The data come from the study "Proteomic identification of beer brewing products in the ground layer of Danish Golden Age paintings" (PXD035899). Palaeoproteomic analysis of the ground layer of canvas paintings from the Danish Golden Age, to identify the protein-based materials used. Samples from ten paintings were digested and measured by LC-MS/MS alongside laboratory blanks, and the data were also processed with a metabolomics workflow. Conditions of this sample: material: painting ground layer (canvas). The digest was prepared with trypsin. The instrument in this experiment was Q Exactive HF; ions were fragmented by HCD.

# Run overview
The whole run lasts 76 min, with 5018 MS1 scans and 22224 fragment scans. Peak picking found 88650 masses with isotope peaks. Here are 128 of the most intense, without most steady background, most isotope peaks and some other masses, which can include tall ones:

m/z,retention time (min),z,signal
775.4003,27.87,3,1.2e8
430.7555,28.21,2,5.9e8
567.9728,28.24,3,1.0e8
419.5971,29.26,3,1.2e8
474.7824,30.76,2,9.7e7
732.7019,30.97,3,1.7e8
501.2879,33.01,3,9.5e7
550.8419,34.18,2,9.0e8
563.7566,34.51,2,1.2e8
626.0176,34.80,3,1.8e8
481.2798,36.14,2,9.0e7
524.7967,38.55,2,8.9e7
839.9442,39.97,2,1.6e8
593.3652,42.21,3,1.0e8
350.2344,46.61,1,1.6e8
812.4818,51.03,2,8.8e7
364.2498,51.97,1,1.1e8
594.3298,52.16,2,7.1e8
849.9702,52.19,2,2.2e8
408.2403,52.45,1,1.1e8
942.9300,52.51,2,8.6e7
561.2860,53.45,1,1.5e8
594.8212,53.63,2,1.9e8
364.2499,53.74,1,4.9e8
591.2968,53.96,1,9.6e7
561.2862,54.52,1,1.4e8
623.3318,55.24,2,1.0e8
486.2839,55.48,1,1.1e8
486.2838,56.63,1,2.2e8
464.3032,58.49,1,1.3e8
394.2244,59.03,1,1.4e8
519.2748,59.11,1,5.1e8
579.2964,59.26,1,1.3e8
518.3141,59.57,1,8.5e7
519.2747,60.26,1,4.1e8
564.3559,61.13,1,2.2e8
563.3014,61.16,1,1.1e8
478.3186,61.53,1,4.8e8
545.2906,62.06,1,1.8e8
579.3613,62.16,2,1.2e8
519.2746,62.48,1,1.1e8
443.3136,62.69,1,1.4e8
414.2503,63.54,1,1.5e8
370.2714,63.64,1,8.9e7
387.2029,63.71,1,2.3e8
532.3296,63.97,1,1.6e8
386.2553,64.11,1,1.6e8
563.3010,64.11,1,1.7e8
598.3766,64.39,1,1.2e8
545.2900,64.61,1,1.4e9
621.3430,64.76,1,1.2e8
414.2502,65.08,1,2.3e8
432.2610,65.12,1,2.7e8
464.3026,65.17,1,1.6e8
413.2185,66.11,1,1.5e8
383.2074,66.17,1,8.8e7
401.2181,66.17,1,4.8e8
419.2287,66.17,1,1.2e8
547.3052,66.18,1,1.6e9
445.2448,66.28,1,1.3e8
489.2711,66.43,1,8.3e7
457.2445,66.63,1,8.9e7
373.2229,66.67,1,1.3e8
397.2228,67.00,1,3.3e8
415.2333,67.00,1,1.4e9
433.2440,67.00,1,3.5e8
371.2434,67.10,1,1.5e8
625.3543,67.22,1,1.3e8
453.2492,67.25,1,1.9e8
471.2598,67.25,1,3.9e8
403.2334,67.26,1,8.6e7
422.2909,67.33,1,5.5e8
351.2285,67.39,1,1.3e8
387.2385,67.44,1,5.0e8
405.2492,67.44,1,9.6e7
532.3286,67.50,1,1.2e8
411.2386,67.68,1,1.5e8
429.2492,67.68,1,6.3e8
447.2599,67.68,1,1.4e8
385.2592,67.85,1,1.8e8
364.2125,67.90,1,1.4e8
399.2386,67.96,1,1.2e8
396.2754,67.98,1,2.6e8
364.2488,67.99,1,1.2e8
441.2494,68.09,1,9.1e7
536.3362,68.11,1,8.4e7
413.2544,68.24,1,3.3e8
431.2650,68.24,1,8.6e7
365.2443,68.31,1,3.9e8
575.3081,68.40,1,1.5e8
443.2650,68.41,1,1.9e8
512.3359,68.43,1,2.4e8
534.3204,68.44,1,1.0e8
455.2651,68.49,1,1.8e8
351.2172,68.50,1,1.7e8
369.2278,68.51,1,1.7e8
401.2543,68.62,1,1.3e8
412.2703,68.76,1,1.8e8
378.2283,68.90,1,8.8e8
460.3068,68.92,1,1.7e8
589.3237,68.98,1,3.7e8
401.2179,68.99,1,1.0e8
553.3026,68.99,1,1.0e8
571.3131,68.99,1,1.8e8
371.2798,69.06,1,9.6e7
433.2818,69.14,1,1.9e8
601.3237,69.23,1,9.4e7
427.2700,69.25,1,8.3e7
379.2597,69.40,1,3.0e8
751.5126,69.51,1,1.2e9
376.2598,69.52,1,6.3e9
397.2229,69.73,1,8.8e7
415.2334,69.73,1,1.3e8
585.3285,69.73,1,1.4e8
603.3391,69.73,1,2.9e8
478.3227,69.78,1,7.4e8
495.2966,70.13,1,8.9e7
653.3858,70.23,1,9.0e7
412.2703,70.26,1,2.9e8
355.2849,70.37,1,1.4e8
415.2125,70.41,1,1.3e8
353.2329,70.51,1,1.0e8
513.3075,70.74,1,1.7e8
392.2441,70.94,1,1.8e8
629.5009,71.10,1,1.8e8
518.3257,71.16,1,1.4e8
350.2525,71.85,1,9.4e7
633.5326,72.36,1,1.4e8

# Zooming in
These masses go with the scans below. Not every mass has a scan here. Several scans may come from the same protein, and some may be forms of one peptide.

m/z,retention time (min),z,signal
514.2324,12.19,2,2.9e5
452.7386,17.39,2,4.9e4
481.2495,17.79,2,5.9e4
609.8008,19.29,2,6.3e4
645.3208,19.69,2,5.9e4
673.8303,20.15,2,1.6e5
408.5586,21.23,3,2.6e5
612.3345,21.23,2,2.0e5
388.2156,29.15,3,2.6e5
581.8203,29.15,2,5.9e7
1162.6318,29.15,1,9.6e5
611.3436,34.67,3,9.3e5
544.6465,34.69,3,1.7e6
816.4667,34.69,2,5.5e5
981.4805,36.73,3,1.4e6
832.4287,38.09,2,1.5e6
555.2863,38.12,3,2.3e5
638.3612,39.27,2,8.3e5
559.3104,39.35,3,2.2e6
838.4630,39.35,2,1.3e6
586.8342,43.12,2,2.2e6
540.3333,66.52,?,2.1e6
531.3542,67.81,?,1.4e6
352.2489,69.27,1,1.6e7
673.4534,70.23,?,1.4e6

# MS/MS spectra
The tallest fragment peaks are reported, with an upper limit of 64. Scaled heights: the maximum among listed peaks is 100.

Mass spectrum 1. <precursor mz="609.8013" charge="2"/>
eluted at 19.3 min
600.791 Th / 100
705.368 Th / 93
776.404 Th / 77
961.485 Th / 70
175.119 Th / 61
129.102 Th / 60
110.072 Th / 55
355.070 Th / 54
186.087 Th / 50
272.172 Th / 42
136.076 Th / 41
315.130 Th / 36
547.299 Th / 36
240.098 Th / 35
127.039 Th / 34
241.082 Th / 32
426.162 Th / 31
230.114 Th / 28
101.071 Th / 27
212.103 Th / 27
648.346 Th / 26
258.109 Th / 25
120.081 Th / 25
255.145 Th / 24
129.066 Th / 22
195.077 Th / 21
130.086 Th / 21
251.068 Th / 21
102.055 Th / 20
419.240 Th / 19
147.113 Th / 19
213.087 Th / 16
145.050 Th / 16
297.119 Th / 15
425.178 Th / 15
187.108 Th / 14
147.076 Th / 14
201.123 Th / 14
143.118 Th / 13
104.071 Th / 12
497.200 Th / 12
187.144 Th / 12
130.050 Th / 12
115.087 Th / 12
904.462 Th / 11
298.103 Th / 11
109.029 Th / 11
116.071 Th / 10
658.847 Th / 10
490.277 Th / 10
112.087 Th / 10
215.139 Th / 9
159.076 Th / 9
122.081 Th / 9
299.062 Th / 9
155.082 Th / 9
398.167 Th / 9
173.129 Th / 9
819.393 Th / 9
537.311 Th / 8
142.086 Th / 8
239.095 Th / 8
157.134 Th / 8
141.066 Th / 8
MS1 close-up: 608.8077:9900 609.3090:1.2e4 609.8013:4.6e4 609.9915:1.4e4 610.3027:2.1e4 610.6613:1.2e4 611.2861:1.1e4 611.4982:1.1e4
Explained peaks:
mz,ion
101.071,a1
102.055,Imm-E
112.087,Imm-R-17
120.081,Imm-F
129.066,internal AG
141.066,internal GT-18
159.076,internal GT
175.119,y1
186.087,internal GQ
230.114,a2
240.098,b2-18
241.082,b2-17
255.145,y2-17
258.109,b2
272.172,y2
297.119,b3-18
298.103,b3-17
315.130,b3
419.240,y3
425.178,b4-18
426.162,b4-17
490.277,y4
497.200,b5-17
547.299,y5
600.791,prec-18^2
648.346,y6
705.368,y7
776.404,y8
904.462,y9
961.485,y10
Shortlist:
1. QEGQAGTGAFPR	near certain, 99%

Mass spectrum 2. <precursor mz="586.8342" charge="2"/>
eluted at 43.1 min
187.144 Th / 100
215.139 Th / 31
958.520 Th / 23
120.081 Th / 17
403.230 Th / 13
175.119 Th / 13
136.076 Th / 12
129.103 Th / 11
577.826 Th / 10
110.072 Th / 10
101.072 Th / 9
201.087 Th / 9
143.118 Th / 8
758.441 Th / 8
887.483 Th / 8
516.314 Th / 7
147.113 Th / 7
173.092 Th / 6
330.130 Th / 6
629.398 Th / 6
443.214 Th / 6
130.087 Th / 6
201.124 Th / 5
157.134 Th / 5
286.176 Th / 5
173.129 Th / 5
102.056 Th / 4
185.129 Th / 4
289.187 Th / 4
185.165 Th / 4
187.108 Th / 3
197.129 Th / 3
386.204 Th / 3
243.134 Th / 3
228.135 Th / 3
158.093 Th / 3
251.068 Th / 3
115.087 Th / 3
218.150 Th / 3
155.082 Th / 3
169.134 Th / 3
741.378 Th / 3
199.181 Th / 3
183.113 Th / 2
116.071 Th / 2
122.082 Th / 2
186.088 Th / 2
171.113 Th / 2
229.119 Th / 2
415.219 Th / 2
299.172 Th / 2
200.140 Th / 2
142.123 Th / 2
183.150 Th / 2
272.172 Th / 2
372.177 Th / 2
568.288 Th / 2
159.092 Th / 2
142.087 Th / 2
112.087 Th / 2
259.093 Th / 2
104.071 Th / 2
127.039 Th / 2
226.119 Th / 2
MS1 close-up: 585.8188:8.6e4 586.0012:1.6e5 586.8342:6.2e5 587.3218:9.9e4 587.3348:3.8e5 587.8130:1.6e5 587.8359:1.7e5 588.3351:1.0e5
Explained peaks:
mz,ion
102.056,Imm-E
129.103,y1-18
130.087,y1-17
147.113,y1
157.134,internal LA-28
158.093,internal NA-28
173.092,internal AE-28
185.129,internal LA
186.088,internal NA
187.144,a2
197.129,b2-18
200.140,y2-18
201.087,internal AE
201.124,y2-17
215.139,b2
218.150,y2
228.135,internal IN
243.134,internal EL
259.093,internal EE
286.176,b3
289.187,y3
299.172,internal INA
330.130,internal AEE
372.177,internal EEL
386.204,y4-17
403.230,y4
415.219,b4
443.214,internal LAEE
516.314,y5
577.826,prec-18^2
629.398,y6
758.441,y7
887.483,y8
958.520,y9
Shortlist:
1. TLAEELINAAK	near certain, 99%

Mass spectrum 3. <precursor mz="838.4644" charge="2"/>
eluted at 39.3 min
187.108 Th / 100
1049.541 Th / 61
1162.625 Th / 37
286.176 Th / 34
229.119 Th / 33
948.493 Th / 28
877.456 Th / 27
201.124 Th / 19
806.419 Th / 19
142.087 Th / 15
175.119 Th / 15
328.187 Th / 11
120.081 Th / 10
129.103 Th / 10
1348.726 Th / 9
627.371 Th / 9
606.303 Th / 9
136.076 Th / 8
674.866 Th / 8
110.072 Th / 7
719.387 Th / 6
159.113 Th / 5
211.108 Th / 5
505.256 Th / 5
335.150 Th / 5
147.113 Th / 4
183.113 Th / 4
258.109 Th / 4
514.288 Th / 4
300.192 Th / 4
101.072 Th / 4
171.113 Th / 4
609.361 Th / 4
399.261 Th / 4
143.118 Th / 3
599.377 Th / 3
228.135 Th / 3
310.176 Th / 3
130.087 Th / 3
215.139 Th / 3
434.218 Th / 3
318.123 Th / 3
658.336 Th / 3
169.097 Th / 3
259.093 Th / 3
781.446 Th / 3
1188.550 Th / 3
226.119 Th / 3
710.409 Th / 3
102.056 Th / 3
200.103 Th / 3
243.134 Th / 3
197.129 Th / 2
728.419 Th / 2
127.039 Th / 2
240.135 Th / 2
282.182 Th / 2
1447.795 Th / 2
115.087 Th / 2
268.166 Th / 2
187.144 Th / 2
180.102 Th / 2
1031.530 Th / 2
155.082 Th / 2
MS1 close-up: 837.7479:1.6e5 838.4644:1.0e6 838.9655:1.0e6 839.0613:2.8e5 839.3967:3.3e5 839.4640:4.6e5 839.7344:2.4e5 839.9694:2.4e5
Explained peaks:
mz,ion
102.056,a1
143.118,internal AV-28
171.113,internal AV
175.119,y1
187.144,internal LT-28
197.129,internal LT-18
201.124,a2
211.108,b2-18
215.139,internal LT
229.119,b2
286.176,internal VK(cm)
300.192,a3
310.176,b3-18
318.123,y2-17
328.187,b3
335.150,y2
399.261,internal VK(cm)L
434.218,y3
505.256,y4
514.288,b4
599.377,a5
606.303,y5
609.361,b5-18
627.371,b5
674.866,y12^2
710.409,b6-18
719.387,y6
728.419,b6
781.446,b7-18
806.419,y7
877.456,y8
948.493,y9
1031.530,y10-18
1049.541,y10
1162.625,y11
1348.726,y12
1447.795,y13
Shortlist:
1. EVVK(cm)LTAASITAVC(cam)R	likely, 75%

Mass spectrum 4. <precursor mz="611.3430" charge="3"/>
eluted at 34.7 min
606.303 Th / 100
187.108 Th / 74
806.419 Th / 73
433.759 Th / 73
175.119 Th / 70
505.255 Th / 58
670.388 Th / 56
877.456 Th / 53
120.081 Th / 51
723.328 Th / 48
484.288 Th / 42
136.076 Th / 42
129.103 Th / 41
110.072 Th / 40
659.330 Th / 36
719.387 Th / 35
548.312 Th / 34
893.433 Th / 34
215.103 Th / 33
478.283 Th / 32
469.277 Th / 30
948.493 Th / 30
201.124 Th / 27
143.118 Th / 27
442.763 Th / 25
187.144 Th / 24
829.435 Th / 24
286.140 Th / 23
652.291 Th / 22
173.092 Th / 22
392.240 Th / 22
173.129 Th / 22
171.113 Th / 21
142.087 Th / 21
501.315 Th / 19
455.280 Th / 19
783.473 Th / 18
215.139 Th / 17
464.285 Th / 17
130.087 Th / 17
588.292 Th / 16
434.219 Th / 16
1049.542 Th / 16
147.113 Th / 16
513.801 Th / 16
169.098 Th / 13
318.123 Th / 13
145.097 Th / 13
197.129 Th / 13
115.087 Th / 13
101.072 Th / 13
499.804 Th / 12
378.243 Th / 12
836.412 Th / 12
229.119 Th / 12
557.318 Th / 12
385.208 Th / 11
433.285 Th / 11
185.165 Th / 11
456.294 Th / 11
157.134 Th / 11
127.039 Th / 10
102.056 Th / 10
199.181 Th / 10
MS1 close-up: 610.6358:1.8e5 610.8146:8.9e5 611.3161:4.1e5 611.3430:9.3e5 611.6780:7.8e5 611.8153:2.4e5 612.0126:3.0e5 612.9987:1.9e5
Explained peaks:
mz,ion
102.056,Imm-E
143.118,internal AV-28
145.097,internal TA-28
171.113,internal AV
173.092,internal TA
173.129,internal SI-28
175.119,y1
187.144,internal LT-28
197.129,internal LT-18
201.124,internal SI
215.139,internal LT
229.119,internal EV
318.123,y2-17
392.240,b6^2
433.759,b7-18^2
434.219,y3
442.763,b7^2
456.294,a4
469.277,b8-18^2
478.283,b8^2
484.288,b4
505.255,y4
513.801,b9^2
548.312,b10-18^2
557.318,b10^2
588.292,y5-18
606.303,y5
670.388,b5
719.387,y6
783.473,b6
806.419,y7
877.456,y8
948.493,y9
1049.542,y10
Shortlist:
1. REVVK(cm)LTAASITAVC(cam)R	likely, 75%

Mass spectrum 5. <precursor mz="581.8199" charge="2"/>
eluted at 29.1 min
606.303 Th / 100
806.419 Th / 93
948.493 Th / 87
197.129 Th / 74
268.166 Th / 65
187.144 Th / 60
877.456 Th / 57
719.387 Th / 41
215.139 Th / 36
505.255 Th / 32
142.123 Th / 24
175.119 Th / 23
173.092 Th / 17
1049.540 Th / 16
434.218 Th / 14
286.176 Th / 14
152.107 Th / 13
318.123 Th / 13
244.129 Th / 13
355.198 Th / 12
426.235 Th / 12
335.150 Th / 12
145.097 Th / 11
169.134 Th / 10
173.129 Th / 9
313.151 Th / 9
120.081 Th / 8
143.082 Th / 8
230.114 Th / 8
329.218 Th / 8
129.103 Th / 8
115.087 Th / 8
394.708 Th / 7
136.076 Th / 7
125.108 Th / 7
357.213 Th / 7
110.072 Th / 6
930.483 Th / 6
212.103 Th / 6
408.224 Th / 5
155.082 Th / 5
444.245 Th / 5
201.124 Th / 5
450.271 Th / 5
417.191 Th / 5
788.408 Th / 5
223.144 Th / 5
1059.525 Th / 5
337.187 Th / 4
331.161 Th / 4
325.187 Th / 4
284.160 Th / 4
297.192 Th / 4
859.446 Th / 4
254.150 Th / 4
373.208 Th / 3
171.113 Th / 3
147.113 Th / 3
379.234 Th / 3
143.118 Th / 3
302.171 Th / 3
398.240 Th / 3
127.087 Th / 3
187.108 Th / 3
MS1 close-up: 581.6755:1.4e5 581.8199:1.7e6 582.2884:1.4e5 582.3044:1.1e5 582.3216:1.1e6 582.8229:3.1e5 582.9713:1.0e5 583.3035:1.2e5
Explained peaks:
mz,ion
115.087,internal AA-28
143.082,internal AA
143.118,internal AV-28
145.097,internal TA-28
155.082,internal TA-18
171.113,internal AV
173.092,internal TA
173.129,internal SI-28
175.119,y1
187.144,a2
197.129,b2-18
201.124,internal SI
212.103,internal AAS-18
215.139,b2
230.114,internal AAS
244.129,internal TAA
268.166,b3-18
284.160,internal SIT-18
286.176,b3
302.171,internal SIT
318.123,y2-17
329.218,a4
331.161,internal TAAS
335.150,y2
357.213,b4
373.208,internal ASIT
394.708,y7-18^2
417.191,y3-17
426.235,b5-18
434.218,y3
444.245,b5
505.255,y4
606.303,y5
719.387,y6
788.408,y7-18
806.419,y7
859.446,y8-18
877.456,y8
930.483,y9-18
948.493,y9
1049.540,y10
Shortlist:
1. LTAASITAVC(cam)R	near certain, 99%

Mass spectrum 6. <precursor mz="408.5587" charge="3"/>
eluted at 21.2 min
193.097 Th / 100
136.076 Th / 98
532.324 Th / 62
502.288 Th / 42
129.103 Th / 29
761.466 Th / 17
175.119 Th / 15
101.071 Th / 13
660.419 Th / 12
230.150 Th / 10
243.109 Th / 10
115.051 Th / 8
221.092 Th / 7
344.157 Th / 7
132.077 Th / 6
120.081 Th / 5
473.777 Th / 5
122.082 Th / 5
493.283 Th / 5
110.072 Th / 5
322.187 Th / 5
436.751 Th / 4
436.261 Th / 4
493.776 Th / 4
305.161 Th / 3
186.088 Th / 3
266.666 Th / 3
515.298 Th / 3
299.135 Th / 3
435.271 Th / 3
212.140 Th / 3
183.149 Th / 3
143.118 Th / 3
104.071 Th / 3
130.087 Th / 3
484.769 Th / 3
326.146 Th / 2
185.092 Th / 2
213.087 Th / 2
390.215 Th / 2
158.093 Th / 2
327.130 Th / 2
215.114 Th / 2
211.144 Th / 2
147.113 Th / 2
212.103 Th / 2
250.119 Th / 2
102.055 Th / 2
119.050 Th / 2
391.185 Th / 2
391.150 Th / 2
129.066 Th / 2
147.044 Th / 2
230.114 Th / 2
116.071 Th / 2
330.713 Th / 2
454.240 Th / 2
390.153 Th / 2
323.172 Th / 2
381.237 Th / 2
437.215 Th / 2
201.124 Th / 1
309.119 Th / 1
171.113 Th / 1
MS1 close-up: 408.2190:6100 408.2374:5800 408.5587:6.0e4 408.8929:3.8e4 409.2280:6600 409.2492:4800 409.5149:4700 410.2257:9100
Explained peaks:
mz,ion
101.071,Imm-Q
115.051,internal GG
120.081,Imm-F
136.076,Imm-Y
158.093,y1-17
175.119,y1
183.149,internal PI-28
186.088,internal GQ
193.097,a2
211.144,internal PI
212.103,internal QT-18
212.140,internal TK-18
221.092,b2
230.114,internal QT
230.150,internal TK
243.109,internal GGQ
250.119,a3
266.666,y4^2
305.161,y2-17
322.187,y2
330.713,y5^2
344.157,internal GGQT
381.237,y6^2
435.271,y3
436.261,y7-18^2
436.751,y7-17^2
473.777,y8^2
493.283,y9-18^2
493.776,y9-17^2
502.288,y9^2
515.298,y4-17
532.324,y4
660.419,y5
761.466,y6
Shortlist:
1. GYGGQTKPIFR	near certain, 99%

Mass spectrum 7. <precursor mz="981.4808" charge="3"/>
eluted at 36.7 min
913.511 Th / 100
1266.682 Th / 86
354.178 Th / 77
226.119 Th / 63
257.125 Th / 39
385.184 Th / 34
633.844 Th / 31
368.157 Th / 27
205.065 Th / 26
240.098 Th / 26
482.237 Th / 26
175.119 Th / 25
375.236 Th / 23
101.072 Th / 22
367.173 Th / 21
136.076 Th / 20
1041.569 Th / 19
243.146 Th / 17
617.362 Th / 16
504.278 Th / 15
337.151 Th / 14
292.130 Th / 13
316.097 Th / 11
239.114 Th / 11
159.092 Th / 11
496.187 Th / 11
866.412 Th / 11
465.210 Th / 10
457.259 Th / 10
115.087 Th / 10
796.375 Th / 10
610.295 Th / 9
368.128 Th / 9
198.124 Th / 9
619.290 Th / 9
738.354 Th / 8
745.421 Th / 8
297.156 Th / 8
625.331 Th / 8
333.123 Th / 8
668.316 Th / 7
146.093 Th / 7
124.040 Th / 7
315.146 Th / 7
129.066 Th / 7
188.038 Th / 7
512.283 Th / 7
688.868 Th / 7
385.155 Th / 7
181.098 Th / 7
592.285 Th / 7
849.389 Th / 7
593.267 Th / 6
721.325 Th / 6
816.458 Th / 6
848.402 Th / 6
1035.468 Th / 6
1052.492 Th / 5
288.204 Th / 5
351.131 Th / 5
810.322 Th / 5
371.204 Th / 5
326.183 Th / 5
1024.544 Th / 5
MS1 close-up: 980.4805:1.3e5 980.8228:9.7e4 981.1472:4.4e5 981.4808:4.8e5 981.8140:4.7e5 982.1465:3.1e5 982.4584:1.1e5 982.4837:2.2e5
Explained peaks:
mz,ion
101.072,a1
136.076,Imm-Y
159.092,Imm-W
175.119,y1
198.124,internal QP-28
205.065,internal GM(ox)
226.119,internal QP
239.114,b2-18
240.098,b2-17
257.125,b2
288.204,y2
292.130,internal YQ
297.156,internal QPA
315.146,internal QW
333.123,internal QGM(ox)
354.178,internal QQP
367.173,b3-18
368.128,internal GM(ox)Y
368.157,b3-17
375.236,y3
385.184,b3
457.259,y8^2
465.210,b4-17
482.237,b4
496.187,internal QGM(ox)Y
504.278,y4
512.283,y9-18^2
592.285,b5-18
593.267,b5-17
610.295,b5
617.362,y5
625.331,y11-17^2
633.844,y11^2
668.316,internal PQQQW
688.868,y12-18^2
721.325,b6-17
738.354,b6
745.421,y6
796.375,internal PQQQWQ
816.458,y7
848.402,b7-18
849.389,b7-17
866.412,b7
913.511,y8
1024.544,y9-17
1035.468,b8-17
1041.569,y9
1052.492,b8
1266.682,y11
Shortlist:
1. QQQPQQQWQGM(ox)YQPQQPAQLESIR at M+1	near certain, 99%

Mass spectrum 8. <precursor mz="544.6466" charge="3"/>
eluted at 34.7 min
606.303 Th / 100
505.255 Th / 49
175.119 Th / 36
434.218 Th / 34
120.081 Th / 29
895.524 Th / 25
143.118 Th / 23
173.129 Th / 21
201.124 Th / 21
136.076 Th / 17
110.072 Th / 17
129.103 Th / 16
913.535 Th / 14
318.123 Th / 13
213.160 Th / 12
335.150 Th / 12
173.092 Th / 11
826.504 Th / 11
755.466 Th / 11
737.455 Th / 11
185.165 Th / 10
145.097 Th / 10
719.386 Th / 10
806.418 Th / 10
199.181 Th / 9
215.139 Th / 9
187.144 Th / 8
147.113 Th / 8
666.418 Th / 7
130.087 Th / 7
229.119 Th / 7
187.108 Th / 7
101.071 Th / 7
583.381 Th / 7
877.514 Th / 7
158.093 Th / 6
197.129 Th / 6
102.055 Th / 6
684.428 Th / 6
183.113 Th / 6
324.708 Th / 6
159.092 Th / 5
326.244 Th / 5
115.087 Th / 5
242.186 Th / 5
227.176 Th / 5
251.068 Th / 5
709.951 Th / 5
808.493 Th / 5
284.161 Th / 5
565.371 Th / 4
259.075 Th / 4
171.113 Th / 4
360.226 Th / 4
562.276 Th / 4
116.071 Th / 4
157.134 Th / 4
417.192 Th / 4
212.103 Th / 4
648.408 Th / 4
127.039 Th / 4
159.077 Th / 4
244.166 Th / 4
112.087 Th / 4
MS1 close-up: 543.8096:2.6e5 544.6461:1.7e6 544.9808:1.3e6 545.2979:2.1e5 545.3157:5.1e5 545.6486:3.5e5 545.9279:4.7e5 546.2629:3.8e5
Relative to scan 5, the neutral mass is about 469.29 Da heavier. Recurring here: scan 5's y1, y2, y3, y4, y5, y6 and y7. Moved by the same mass: that scan's b2 to 684.428 (b6 here), b3 to 755.466 (b7 here), b4 to 826.504 (b8 here), b5 to 913.535 (b9 here).
Explained peaks:
mz,ion
102.055,a1
112.087,Imm-R-17
143.118,internal AV-28
145.097,internal TA-28
158.093,y1-17
159.077,internal AS
171.113,internal AV
173.092,internal TA
175.119,y1
187.144,internal LT-28
197.129,internal LT-18
201.124,a2
215.139,internal LT
229.119,b2
242.186,internal VK(me)
318.123,y2-17
335.150,y2
417.192,y3-17
434.218,y3
505.255,y4
565.371,b5-18
583.381,b5
606.303,y5
666.418,b6-18
684.428,b6
719.386,y6
737.455,b7-18
755.466,b7
806.418,y7
808.493,b8-18
826.504,b8
895.524,b9-18
913.535,b9
Shortlist:
1. EVVK(me)LTAASITAVC(cam)R	very likely, 85%

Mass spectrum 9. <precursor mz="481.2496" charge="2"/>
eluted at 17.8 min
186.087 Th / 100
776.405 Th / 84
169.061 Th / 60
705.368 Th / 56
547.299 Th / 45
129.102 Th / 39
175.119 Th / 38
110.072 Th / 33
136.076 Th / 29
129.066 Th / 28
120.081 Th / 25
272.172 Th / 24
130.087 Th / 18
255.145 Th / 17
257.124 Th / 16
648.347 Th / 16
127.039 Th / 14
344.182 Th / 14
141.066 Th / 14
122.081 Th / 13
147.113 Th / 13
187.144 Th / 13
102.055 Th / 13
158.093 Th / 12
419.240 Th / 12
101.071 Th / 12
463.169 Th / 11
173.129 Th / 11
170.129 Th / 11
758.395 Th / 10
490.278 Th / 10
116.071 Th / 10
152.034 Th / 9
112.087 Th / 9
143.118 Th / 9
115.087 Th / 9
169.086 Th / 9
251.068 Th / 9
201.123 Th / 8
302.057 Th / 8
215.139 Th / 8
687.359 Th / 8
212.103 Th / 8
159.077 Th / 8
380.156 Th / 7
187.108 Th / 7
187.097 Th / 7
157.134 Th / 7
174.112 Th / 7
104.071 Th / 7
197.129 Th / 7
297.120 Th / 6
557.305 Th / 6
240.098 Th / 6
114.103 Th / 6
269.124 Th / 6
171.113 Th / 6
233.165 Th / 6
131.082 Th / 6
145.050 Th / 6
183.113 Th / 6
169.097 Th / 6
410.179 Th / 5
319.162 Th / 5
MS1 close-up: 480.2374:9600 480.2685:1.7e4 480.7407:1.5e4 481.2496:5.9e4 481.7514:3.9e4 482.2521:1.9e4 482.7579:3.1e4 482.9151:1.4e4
Compared with scan 1, this peptide measures about 257.10 Da lighter. Shared peaks include scan 1's y1, y2, y3, y4, y5, y6, y7 and y8.
Explained peaks:
mz,ion
101.071,Imm-Q
112.087,Imm-R-17
120.081,Imm-F
129.066,internal AG
131.082,internal GT-28
141.066,internal GT-18
158.093,a2
159.077,internal GT
169.061,b2-17
175.119,y1
186.087,b2
240.098,b3-17
255.145,y2-17
257.124,b3
272.172,y2
297.120,b4-17
344.182,y7-18^2
419.240,y3
490.278,y4
547.299,y5
648.347,y6
687.359,y7-18
705.368,y7
758.395,y8-18
776.405,y8
Shortlist:
1. GQAGTGAFPR	near certain, 99%

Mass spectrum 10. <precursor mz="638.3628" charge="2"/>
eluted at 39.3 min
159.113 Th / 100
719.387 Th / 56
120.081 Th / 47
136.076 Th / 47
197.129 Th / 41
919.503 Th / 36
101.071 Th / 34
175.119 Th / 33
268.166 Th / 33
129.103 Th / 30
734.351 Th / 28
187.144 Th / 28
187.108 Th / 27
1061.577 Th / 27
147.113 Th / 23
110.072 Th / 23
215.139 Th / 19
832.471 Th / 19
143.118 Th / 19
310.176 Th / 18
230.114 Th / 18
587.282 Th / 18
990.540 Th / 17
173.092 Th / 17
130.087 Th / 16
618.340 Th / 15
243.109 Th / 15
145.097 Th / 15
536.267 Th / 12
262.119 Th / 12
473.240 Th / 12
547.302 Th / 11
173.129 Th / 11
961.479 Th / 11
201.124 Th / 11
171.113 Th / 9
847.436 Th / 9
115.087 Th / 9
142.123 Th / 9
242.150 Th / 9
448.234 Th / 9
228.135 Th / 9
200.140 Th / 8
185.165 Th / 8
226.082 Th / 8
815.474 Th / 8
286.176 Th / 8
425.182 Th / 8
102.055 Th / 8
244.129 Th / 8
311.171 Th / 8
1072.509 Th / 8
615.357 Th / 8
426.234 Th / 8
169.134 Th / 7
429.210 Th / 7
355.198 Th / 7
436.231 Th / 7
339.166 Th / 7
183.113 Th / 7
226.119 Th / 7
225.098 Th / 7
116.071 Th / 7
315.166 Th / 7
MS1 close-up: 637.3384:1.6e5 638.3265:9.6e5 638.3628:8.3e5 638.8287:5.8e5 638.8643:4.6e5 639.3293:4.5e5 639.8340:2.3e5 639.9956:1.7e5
Compared with scan 5, this peptide measures about 113.09 Da heavier. Recurring here: that scan's b2 and b3. Moved by the same mass: scan 5's y2 to 448.234 (y3 here), y3 to 547.302 (y4 here), y4 to 618.340 (y5 here), y5 to 719.387 (y6 here), y6 to 832.471 (y7 here).
Explained peaks:
mz,ion
187.144,a2
197.129,b2-18
215.139,b2
226.119,internal TAA-18
230.114,internal AAS
244.129,internal TAA
268.166,b3-18
286.176,b3
426.234,b5-18
448.234,y3
547.302,y4
618.340,y5
719.387,y6
832.471,y7
919.503,y8
990.540,y9
1061.577,y10
Shortlist:
1. LTAASITAVC(cam)RL	near certain, 99%

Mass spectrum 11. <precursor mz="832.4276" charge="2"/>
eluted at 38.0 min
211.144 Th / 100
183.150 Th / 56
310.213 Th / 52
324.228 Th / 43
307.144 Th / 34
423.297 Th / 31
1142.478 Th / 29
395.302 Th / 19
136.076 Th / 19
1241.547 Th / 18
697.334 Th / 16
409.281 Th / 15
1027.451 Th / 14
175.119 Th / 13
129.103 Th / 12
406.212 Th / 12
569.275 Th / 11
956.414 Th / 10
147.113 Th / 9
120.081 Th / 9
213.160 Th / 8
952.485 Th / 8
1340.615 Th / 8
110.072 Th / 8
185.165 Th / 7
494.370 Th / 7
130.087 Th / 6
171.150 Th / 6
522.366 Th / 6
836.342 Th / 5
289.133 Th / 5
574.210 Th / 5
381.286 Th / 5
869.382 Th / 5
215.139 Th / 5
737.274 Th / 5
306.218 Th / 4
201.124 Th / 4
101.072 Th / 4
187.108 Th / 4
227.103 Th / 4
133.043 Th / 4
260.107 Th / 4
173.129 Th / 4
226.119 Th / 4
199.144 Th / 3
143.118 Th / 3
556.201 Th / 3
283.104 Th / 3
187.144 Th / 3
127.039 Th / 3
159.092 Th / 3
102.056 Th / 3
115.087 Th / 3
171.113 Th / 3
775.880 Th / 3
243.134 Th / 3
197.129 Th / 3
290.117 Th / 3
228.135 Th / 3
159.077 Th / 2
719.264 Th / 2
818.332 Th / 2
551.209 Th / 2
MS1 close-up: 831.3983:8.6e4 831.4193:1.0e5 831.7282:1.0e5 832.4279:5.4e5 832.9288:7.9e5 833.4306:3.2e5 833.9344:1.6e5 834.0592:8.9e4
Explained peaks:
mz,ion
129.103,y1-18
130.087,y1-17
133.043,Imm-C(cam)
136.076,Imm-Y
147.113,y1
159.077,internal AS
171.150,internal VV-28
183.150,a2
185.165,internal IV-28
199.144,internal VV
211.144,b2
213.160,internal IV
260.107,internal VC(cam)
289.133,y2-18
290.117,y2-17
306.218,b3-18
307.144,y2
310.213,internal PIV
324.228,b3
395.302,a4
406.212,y3
409.281,internal PIVV
423.297,b4
494.370,a5
522.366,b5
569.275,y4
697.334,y6
775.880,y15^2
869.382,y8
956.414,y9
1027.451,y10
1142.478,y11
1241.547,y12
1340.615,y13
Shortlist:
1. LPIVVDASGDGAYVC(cam)K	near certain, 99%

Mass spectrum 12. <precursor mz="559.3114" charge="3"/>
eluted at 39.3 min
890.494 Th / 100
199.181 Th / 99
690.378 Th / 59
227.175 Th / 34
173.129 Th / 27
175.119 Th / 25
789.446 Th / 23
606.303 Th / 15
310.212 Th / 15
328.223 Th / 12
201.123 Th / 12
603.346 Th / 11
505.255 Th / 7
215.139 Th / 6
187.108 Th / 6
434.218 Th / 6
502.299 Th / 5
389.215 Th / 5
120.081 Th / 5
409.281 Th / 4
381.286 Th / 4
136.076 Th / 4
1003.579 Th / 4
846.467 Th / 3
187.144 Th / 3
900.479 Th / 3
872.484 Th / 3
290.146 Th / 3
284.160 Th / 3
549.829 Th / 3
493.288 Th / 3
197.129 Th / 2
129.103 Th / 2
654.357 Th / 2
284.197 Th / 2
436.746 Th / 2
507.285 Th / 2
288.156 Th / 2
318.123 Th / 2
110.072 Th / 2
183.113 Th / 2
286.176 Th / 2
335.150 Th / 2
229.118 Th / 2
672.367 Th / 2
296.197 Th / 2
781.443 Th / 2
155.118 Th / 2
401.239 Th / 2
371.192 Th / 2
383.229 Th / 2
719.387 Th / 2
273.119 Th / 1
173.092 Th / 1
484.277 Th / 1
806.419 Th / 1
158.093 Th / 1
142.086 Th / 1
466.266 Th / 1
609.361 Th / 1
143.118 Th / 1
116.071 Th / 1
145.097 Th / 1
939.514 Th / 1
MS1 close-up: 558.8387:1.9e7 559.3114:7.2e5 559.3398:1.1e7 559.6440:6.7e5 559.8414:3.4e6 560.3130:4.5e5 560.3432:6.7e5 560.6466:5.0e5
Explained peaks:
mz,ion
158.093,y1-17
175.119,y1
201.123,a2
229.118,b2
318.123,y2-17
335.150,y2
434.218,y3
505.255,y4
606.303,y5
609.361,b5-18
719.387,y6
781.443,b7-18
806.419,y7
939.514,b9-18
Shortlist:
1. EVVK(cm)LTAASITAVC(cam)R	toss-up, 40%

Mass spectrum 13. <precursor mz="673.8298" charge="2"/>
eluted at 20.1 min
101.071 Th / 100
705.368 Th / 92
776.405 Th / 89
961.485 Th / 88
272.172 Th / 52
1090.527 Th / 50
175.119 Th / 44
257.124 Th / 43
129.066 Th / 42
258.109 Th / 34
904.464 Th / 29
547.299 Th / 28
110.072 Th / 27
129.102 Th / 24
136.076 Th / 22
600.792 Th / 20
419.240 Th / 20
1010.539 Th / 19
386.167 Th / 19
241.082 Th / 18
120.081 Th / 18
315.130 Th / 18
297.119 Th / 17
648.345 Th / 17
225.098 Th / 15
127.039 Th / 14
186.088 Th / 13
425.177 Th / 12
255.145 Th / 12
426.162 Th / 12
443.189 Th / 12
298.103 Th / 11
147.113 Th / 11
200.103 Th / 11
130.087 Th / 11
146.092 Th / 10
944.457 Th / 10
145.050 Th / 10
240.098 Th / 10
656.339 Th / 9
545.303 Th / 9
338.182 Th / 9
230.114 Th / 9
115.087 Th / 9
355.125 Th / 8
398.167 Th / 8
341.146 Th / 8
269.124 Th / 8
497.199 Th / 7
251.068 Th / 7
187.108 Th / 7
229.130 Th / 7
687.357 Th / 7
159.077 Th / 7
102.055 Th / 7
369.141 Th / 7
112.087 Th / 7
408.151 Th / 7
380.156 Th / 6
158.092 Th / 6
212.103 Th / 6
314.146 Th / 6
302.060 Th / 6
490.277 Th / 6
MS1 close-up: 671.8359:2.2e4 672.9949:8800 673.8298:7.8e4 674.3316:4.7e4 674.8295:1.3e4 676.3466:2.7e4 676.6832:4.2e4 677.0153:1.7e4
Against scan 1, this peptide measures about 128.06 Da heavier. Shared peaks include that scan's y3, y4, y5, y6, y7, y8, y9 and y10. Moved by the same mass: scan 1's b2 to 386.167 (b4 here), b3 to 443.189 (b5 here).
Explained peaks:
mz,ion
101.071,a2
102.055,Imm-E
112.087,Imm-R-17
120.081,Imm-F
129.066,b2
158.092,y1-17
159.077,internal GT
175.119,y1
186.088,internal GQ
200.103,internal AQ
212.103,internal AGT-18
229.130,a3
230.114,internal AGT
240.098,b3-17
255.145,y2-17
257.124,b3
258.109,internal QE
272.172,y2
297.119,internal QEG-18
314.146,internal GQAG
315.130,internal QEG
369.141,b4-17
386.167,b4
419.240,y3
425.177,b5-18
426.162,b5-17
443.189,b5
490.277,y4
547.299,y5
600.792,y12-18^2
648.345,y6
687.357,y7-18
705.368,y7
776.405,y8
904.464,y9
944.457,y10-17
961.485,y10
1090.527,y11
Shortlist:
1. GAQEGQAGTGAFPR	near certain, 99%

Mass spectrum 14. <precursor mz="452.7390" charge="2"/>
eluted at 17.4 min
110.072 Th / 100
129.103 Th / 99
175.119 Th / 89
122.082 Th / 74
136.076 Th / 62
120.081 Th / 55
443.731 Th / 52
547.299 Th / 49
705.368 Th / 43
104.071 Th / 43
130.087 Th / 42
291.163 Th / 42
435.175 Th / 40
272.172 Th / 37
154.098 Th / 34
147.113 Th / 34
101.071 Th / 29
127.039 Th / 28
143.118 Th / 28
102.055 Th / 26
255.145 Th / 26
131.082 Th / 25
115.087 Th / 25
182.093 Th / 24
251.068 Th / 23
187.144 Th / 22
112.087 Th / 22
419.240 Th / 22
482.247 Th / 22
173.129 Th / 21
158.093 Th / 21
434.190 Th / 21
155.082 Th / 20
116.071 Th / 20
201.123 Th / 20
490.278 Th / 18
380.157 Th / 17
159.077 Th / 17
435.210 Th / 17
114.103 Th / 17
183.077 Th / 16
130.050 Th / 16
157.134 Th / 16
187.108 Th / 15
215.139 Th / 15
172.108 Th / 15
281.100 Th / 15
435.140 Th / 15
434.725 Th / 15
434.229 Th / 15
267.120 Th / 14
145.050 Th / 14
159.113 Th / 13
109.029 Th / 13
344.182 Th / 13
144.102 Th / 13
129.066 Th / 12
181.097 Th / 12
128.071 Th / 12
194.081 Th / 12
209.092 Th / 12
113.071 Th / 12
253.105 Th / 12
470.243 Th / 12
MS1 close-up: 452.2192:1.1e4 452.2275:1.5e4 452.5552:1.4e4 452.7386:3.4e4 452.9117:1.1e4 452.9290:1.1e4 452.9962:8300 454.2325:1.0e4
Against scan 9, the neutral mass is about 57.02 Da lighter. Recurring here: that scan's y1, y2, y3, y4, y5 and y7.
Explained peaks:
mz,ion
101.071,a1
112.087,Imm-R-17
120.081,Imm-F
158.093,y1-17
172.108,a2
175.119,y1
182.093,b2-18
183.077,b2-17
255.145,y2-17
272.172,y2
344.182,y7-18^2
419.240,y3
443.731,prec-18^2
490.278,y4
547.299,y5
705.368,y7
Shortlist:
1. QAGTGAFPR	near certain, 99%

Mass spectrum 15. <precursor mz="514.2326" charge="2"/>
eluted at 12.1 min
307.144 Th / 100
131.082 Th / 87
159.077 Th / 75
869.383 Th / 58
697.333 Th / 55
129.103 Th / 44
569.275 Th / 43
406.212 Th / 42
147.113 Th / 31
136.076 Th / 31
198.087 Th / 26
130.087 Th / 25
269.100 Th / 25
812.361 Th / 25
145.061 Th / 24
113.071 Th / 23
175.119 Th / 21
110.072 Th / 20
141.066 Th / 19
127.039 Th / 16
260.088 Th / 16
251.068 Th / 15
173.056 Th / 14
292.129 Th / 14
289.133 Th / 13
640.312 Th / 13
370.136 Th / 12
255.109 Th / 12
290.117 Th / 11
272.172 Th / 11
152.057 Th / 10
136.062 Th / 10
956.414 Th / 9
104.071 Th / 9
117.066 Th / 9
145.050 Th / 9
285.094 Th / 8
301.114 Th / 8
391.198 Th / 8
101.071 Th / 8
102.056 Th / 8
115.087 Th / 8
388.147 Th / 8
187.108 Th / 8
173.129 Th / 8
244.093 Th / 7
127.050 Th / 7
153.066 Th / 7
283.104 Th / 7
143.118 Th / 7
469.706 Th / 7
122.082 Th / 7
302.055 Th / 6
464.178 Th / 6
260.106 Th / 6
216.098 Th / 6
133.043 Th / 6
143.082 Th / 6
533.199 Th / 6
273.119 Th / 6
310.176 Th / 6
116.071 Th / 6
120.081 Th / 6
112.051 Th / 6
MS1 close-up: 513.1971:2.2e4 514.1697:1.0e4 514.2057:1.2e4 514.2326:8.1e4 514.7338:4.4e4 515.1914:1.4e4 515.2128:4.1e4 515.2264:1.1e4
Against scan 11, the neutral mass is about 636.39 Da lighter. Shared peaks include that scan's y1, y2, y3, y4, y6, y8 and y9.
Explained peaks:
mz,ion
117.066,internal SG-28
127.050,internal SG-18
129.103,y1-18
130.087,y1-17
131.082,a2
133.043,Imm-C(cam)
136.076,Imm-Y
141.066,b2-18
145.061,internal SG
147.113,y1
159.077,b2
173.056,internal GD
198.087,b3-18
216.098,b3
244.093,internal DGA
260.088,internal SGD
260.106,internal VC(cam)
289.133,y2-18
290.117,y2-17
292.129,internal GAY
301.114,internal GDGA
307.144,y2
370.136,b5-18
388.147,b5
391.198,internal GAYV
406.212,y3
469.706,y9-18^2
569.275,y4
640.312,y5
697.333,y6
812.361,y7
869.383,y8
956.414,y9
Shortlist:
1. ASGDGAYVC(cam)K	near certain, 99%

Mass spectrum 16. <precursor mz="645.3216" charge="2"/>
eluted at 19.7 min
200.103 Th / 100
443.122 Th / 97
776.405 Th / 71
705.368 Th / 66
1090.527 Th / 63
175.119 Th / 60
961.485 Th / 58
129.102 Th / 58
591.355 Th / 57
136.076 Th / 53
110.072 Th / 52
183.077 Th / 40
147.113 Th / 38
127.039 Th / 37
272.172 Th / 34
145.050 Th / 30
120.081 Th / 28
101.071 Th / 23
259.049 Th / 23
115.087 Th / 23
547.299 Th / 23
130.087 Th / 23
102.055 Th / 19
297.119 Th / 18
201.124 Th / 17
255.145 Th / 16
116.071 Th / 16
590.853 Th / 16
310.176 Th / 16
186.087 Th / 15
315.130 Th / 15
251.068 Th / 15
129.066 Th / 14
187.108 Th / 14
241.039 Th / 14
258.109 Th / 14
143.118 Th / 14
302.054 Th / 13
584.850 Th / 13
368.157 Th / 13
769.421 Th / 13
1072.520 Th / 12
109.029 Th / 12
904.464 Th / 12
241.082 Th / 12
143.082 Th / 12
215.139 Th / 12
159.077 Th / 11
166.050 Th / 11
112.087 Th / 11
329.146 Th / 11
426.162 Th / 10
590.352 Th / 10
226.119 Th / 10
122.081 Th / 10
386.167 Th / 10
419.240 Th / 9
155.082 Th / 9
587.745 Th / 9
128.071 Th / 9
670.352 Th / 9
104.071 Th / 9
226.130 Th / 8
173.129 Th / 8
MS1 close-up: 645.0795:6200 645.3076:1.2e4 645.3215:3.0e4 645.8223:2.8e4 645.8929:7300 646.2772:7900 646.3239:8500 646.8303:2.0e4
Against scan 13, the neutral mass is about 57.02 Da lighter. The peaks in common include scan 13's y2, y3, y5, y7, y8, y9, y10 and y11. Moved by the same mass: that scan's b3 to 200.103 (b2 here), b4 to 329.146 (b3 here), b5 to 386.167 (b4 here).
Explained peaks:
mz,ion
101.071,Imm-Q
102.055,Imm-E
112.087,Imm-R-17
120.081,Imm-F
175.119,y1
183.077,b2-17
200.103,b2
255.145,y2-17
272.172,y2
297.119,internal QEG-18
315.130,internal QEG
329.146,b3
368.157,b4-18
386.167,b4
419.240,y3
547.299,y5
705.368,y7
776.405,y8
904.464,y9
961.485,y10
1072.520,y11-18
1090.527,y11
Shortlist:
1. AQEGQAGTGAFPR	near certain, 99%

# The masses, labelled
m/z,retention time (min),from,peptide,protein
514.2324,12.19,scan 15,ASGDGAYVC(cam)K,Alpha-amylase inhibitor 0.19 (P01085)
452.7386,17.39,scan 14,QAGTGAFPR,Alpha-amylase inhibitor 0.19 (P01085)
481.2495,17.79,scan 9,GQAGTGAFPR,Alpha-amylase inhibitor 0.19 (P01085)
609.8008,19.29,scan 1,QEGQAGTGAFPR,Alpha-amylase inhibitor 0.19 (P01085)
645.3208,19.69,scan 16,AQEGQAGTGAFPR,Alpha-amylase inhibitor 0.19 (P01085)
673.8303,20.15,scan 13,GAQEGQAGTGAFPR,Alpha-amylase inhibitor 0.19 (P01085)
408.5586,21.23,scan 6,GYGGQTKPIFR,RPL36A
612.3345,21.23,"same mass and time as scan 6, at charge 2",GYGGQTKPIFR,RPL36A
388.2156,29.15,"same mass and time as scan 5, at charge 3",LTAASITAVC(cam)R,Alpha-amylase inhibitor 0.19 (P01085)
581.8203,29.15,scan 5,LTAASITAVC(cam)R,Alpha-amylase inhibitor 0.19 (P01085)
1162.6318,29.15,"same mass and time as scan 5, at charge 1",LTAASITAVC(cam)R,Alpha-amylase inhibitor 0.19 (P01085)
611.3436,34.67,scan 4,REVVK(cm)LTAASITAVC(cam)R (uncertain),"Alpha-amylase inhibitor 0.19 (P01085), if the peptide is right"
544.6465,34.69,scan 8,EVVK(me)LTAASITAVC(cam)R,Alpha-amylase inhibitor 0.19 (P01085)
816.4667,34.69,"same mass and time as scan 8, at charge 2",EVVK(me)LTAASITAVC(cam)R,Alpha-amylase inhibitor 0.19 (P01085)
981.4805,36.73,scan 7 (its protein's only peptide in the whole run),QQQPQQQWQGM(ox)YQPQQPAQLESIR at M+1,Avenin-like b3 (P0CZ06) (rests on one peptide)
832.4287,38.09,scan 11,LPIVVDASGDGAYVC(cam)K,Alpha-amylase inhibitor 0.19 (P01085)
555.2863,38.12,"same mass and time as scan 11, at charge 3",LPIVVDASGDGAYVC(cam)K,Alpha-amylase inhibitor 0.19 (P01085)
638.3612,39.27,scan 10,LTAASITAVC(cam)RL,Alpha-amylase inhibitor 0.19 (P01085)
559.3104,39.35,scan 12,EVVK(cm)LTAASITAVC(cam)R (only a guess),"Alpha-amylase inhibitor 0.19 (P01085), if the peptide is right"
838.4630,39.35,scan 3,EVVK(cm)LTAASITAVC(cam)R (uncertain),"Alpha-amylase inhibitor 0.19 (P01085), if the peptide is right"
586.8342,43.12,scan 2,TLAEELINAAK,RPS5
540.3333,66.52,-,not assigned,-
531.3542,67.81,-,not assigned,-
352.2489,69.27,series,"likely a PEG-type polymer or detergent, in a series 44.026 Da apart in neutral mass",-
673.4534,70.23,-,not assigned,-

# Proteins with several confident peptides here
- Scans 1, 5, 8, 9, 10, 11, 13, 14, 15 and 16: 10 peptides of Alpha-amylase inhibitor 0.19 (P01085, Triticum aestivum). These scans cover residues 69-82 and 86-116 of its 124 residues. Scans 3, 4 and 12 may belong here too.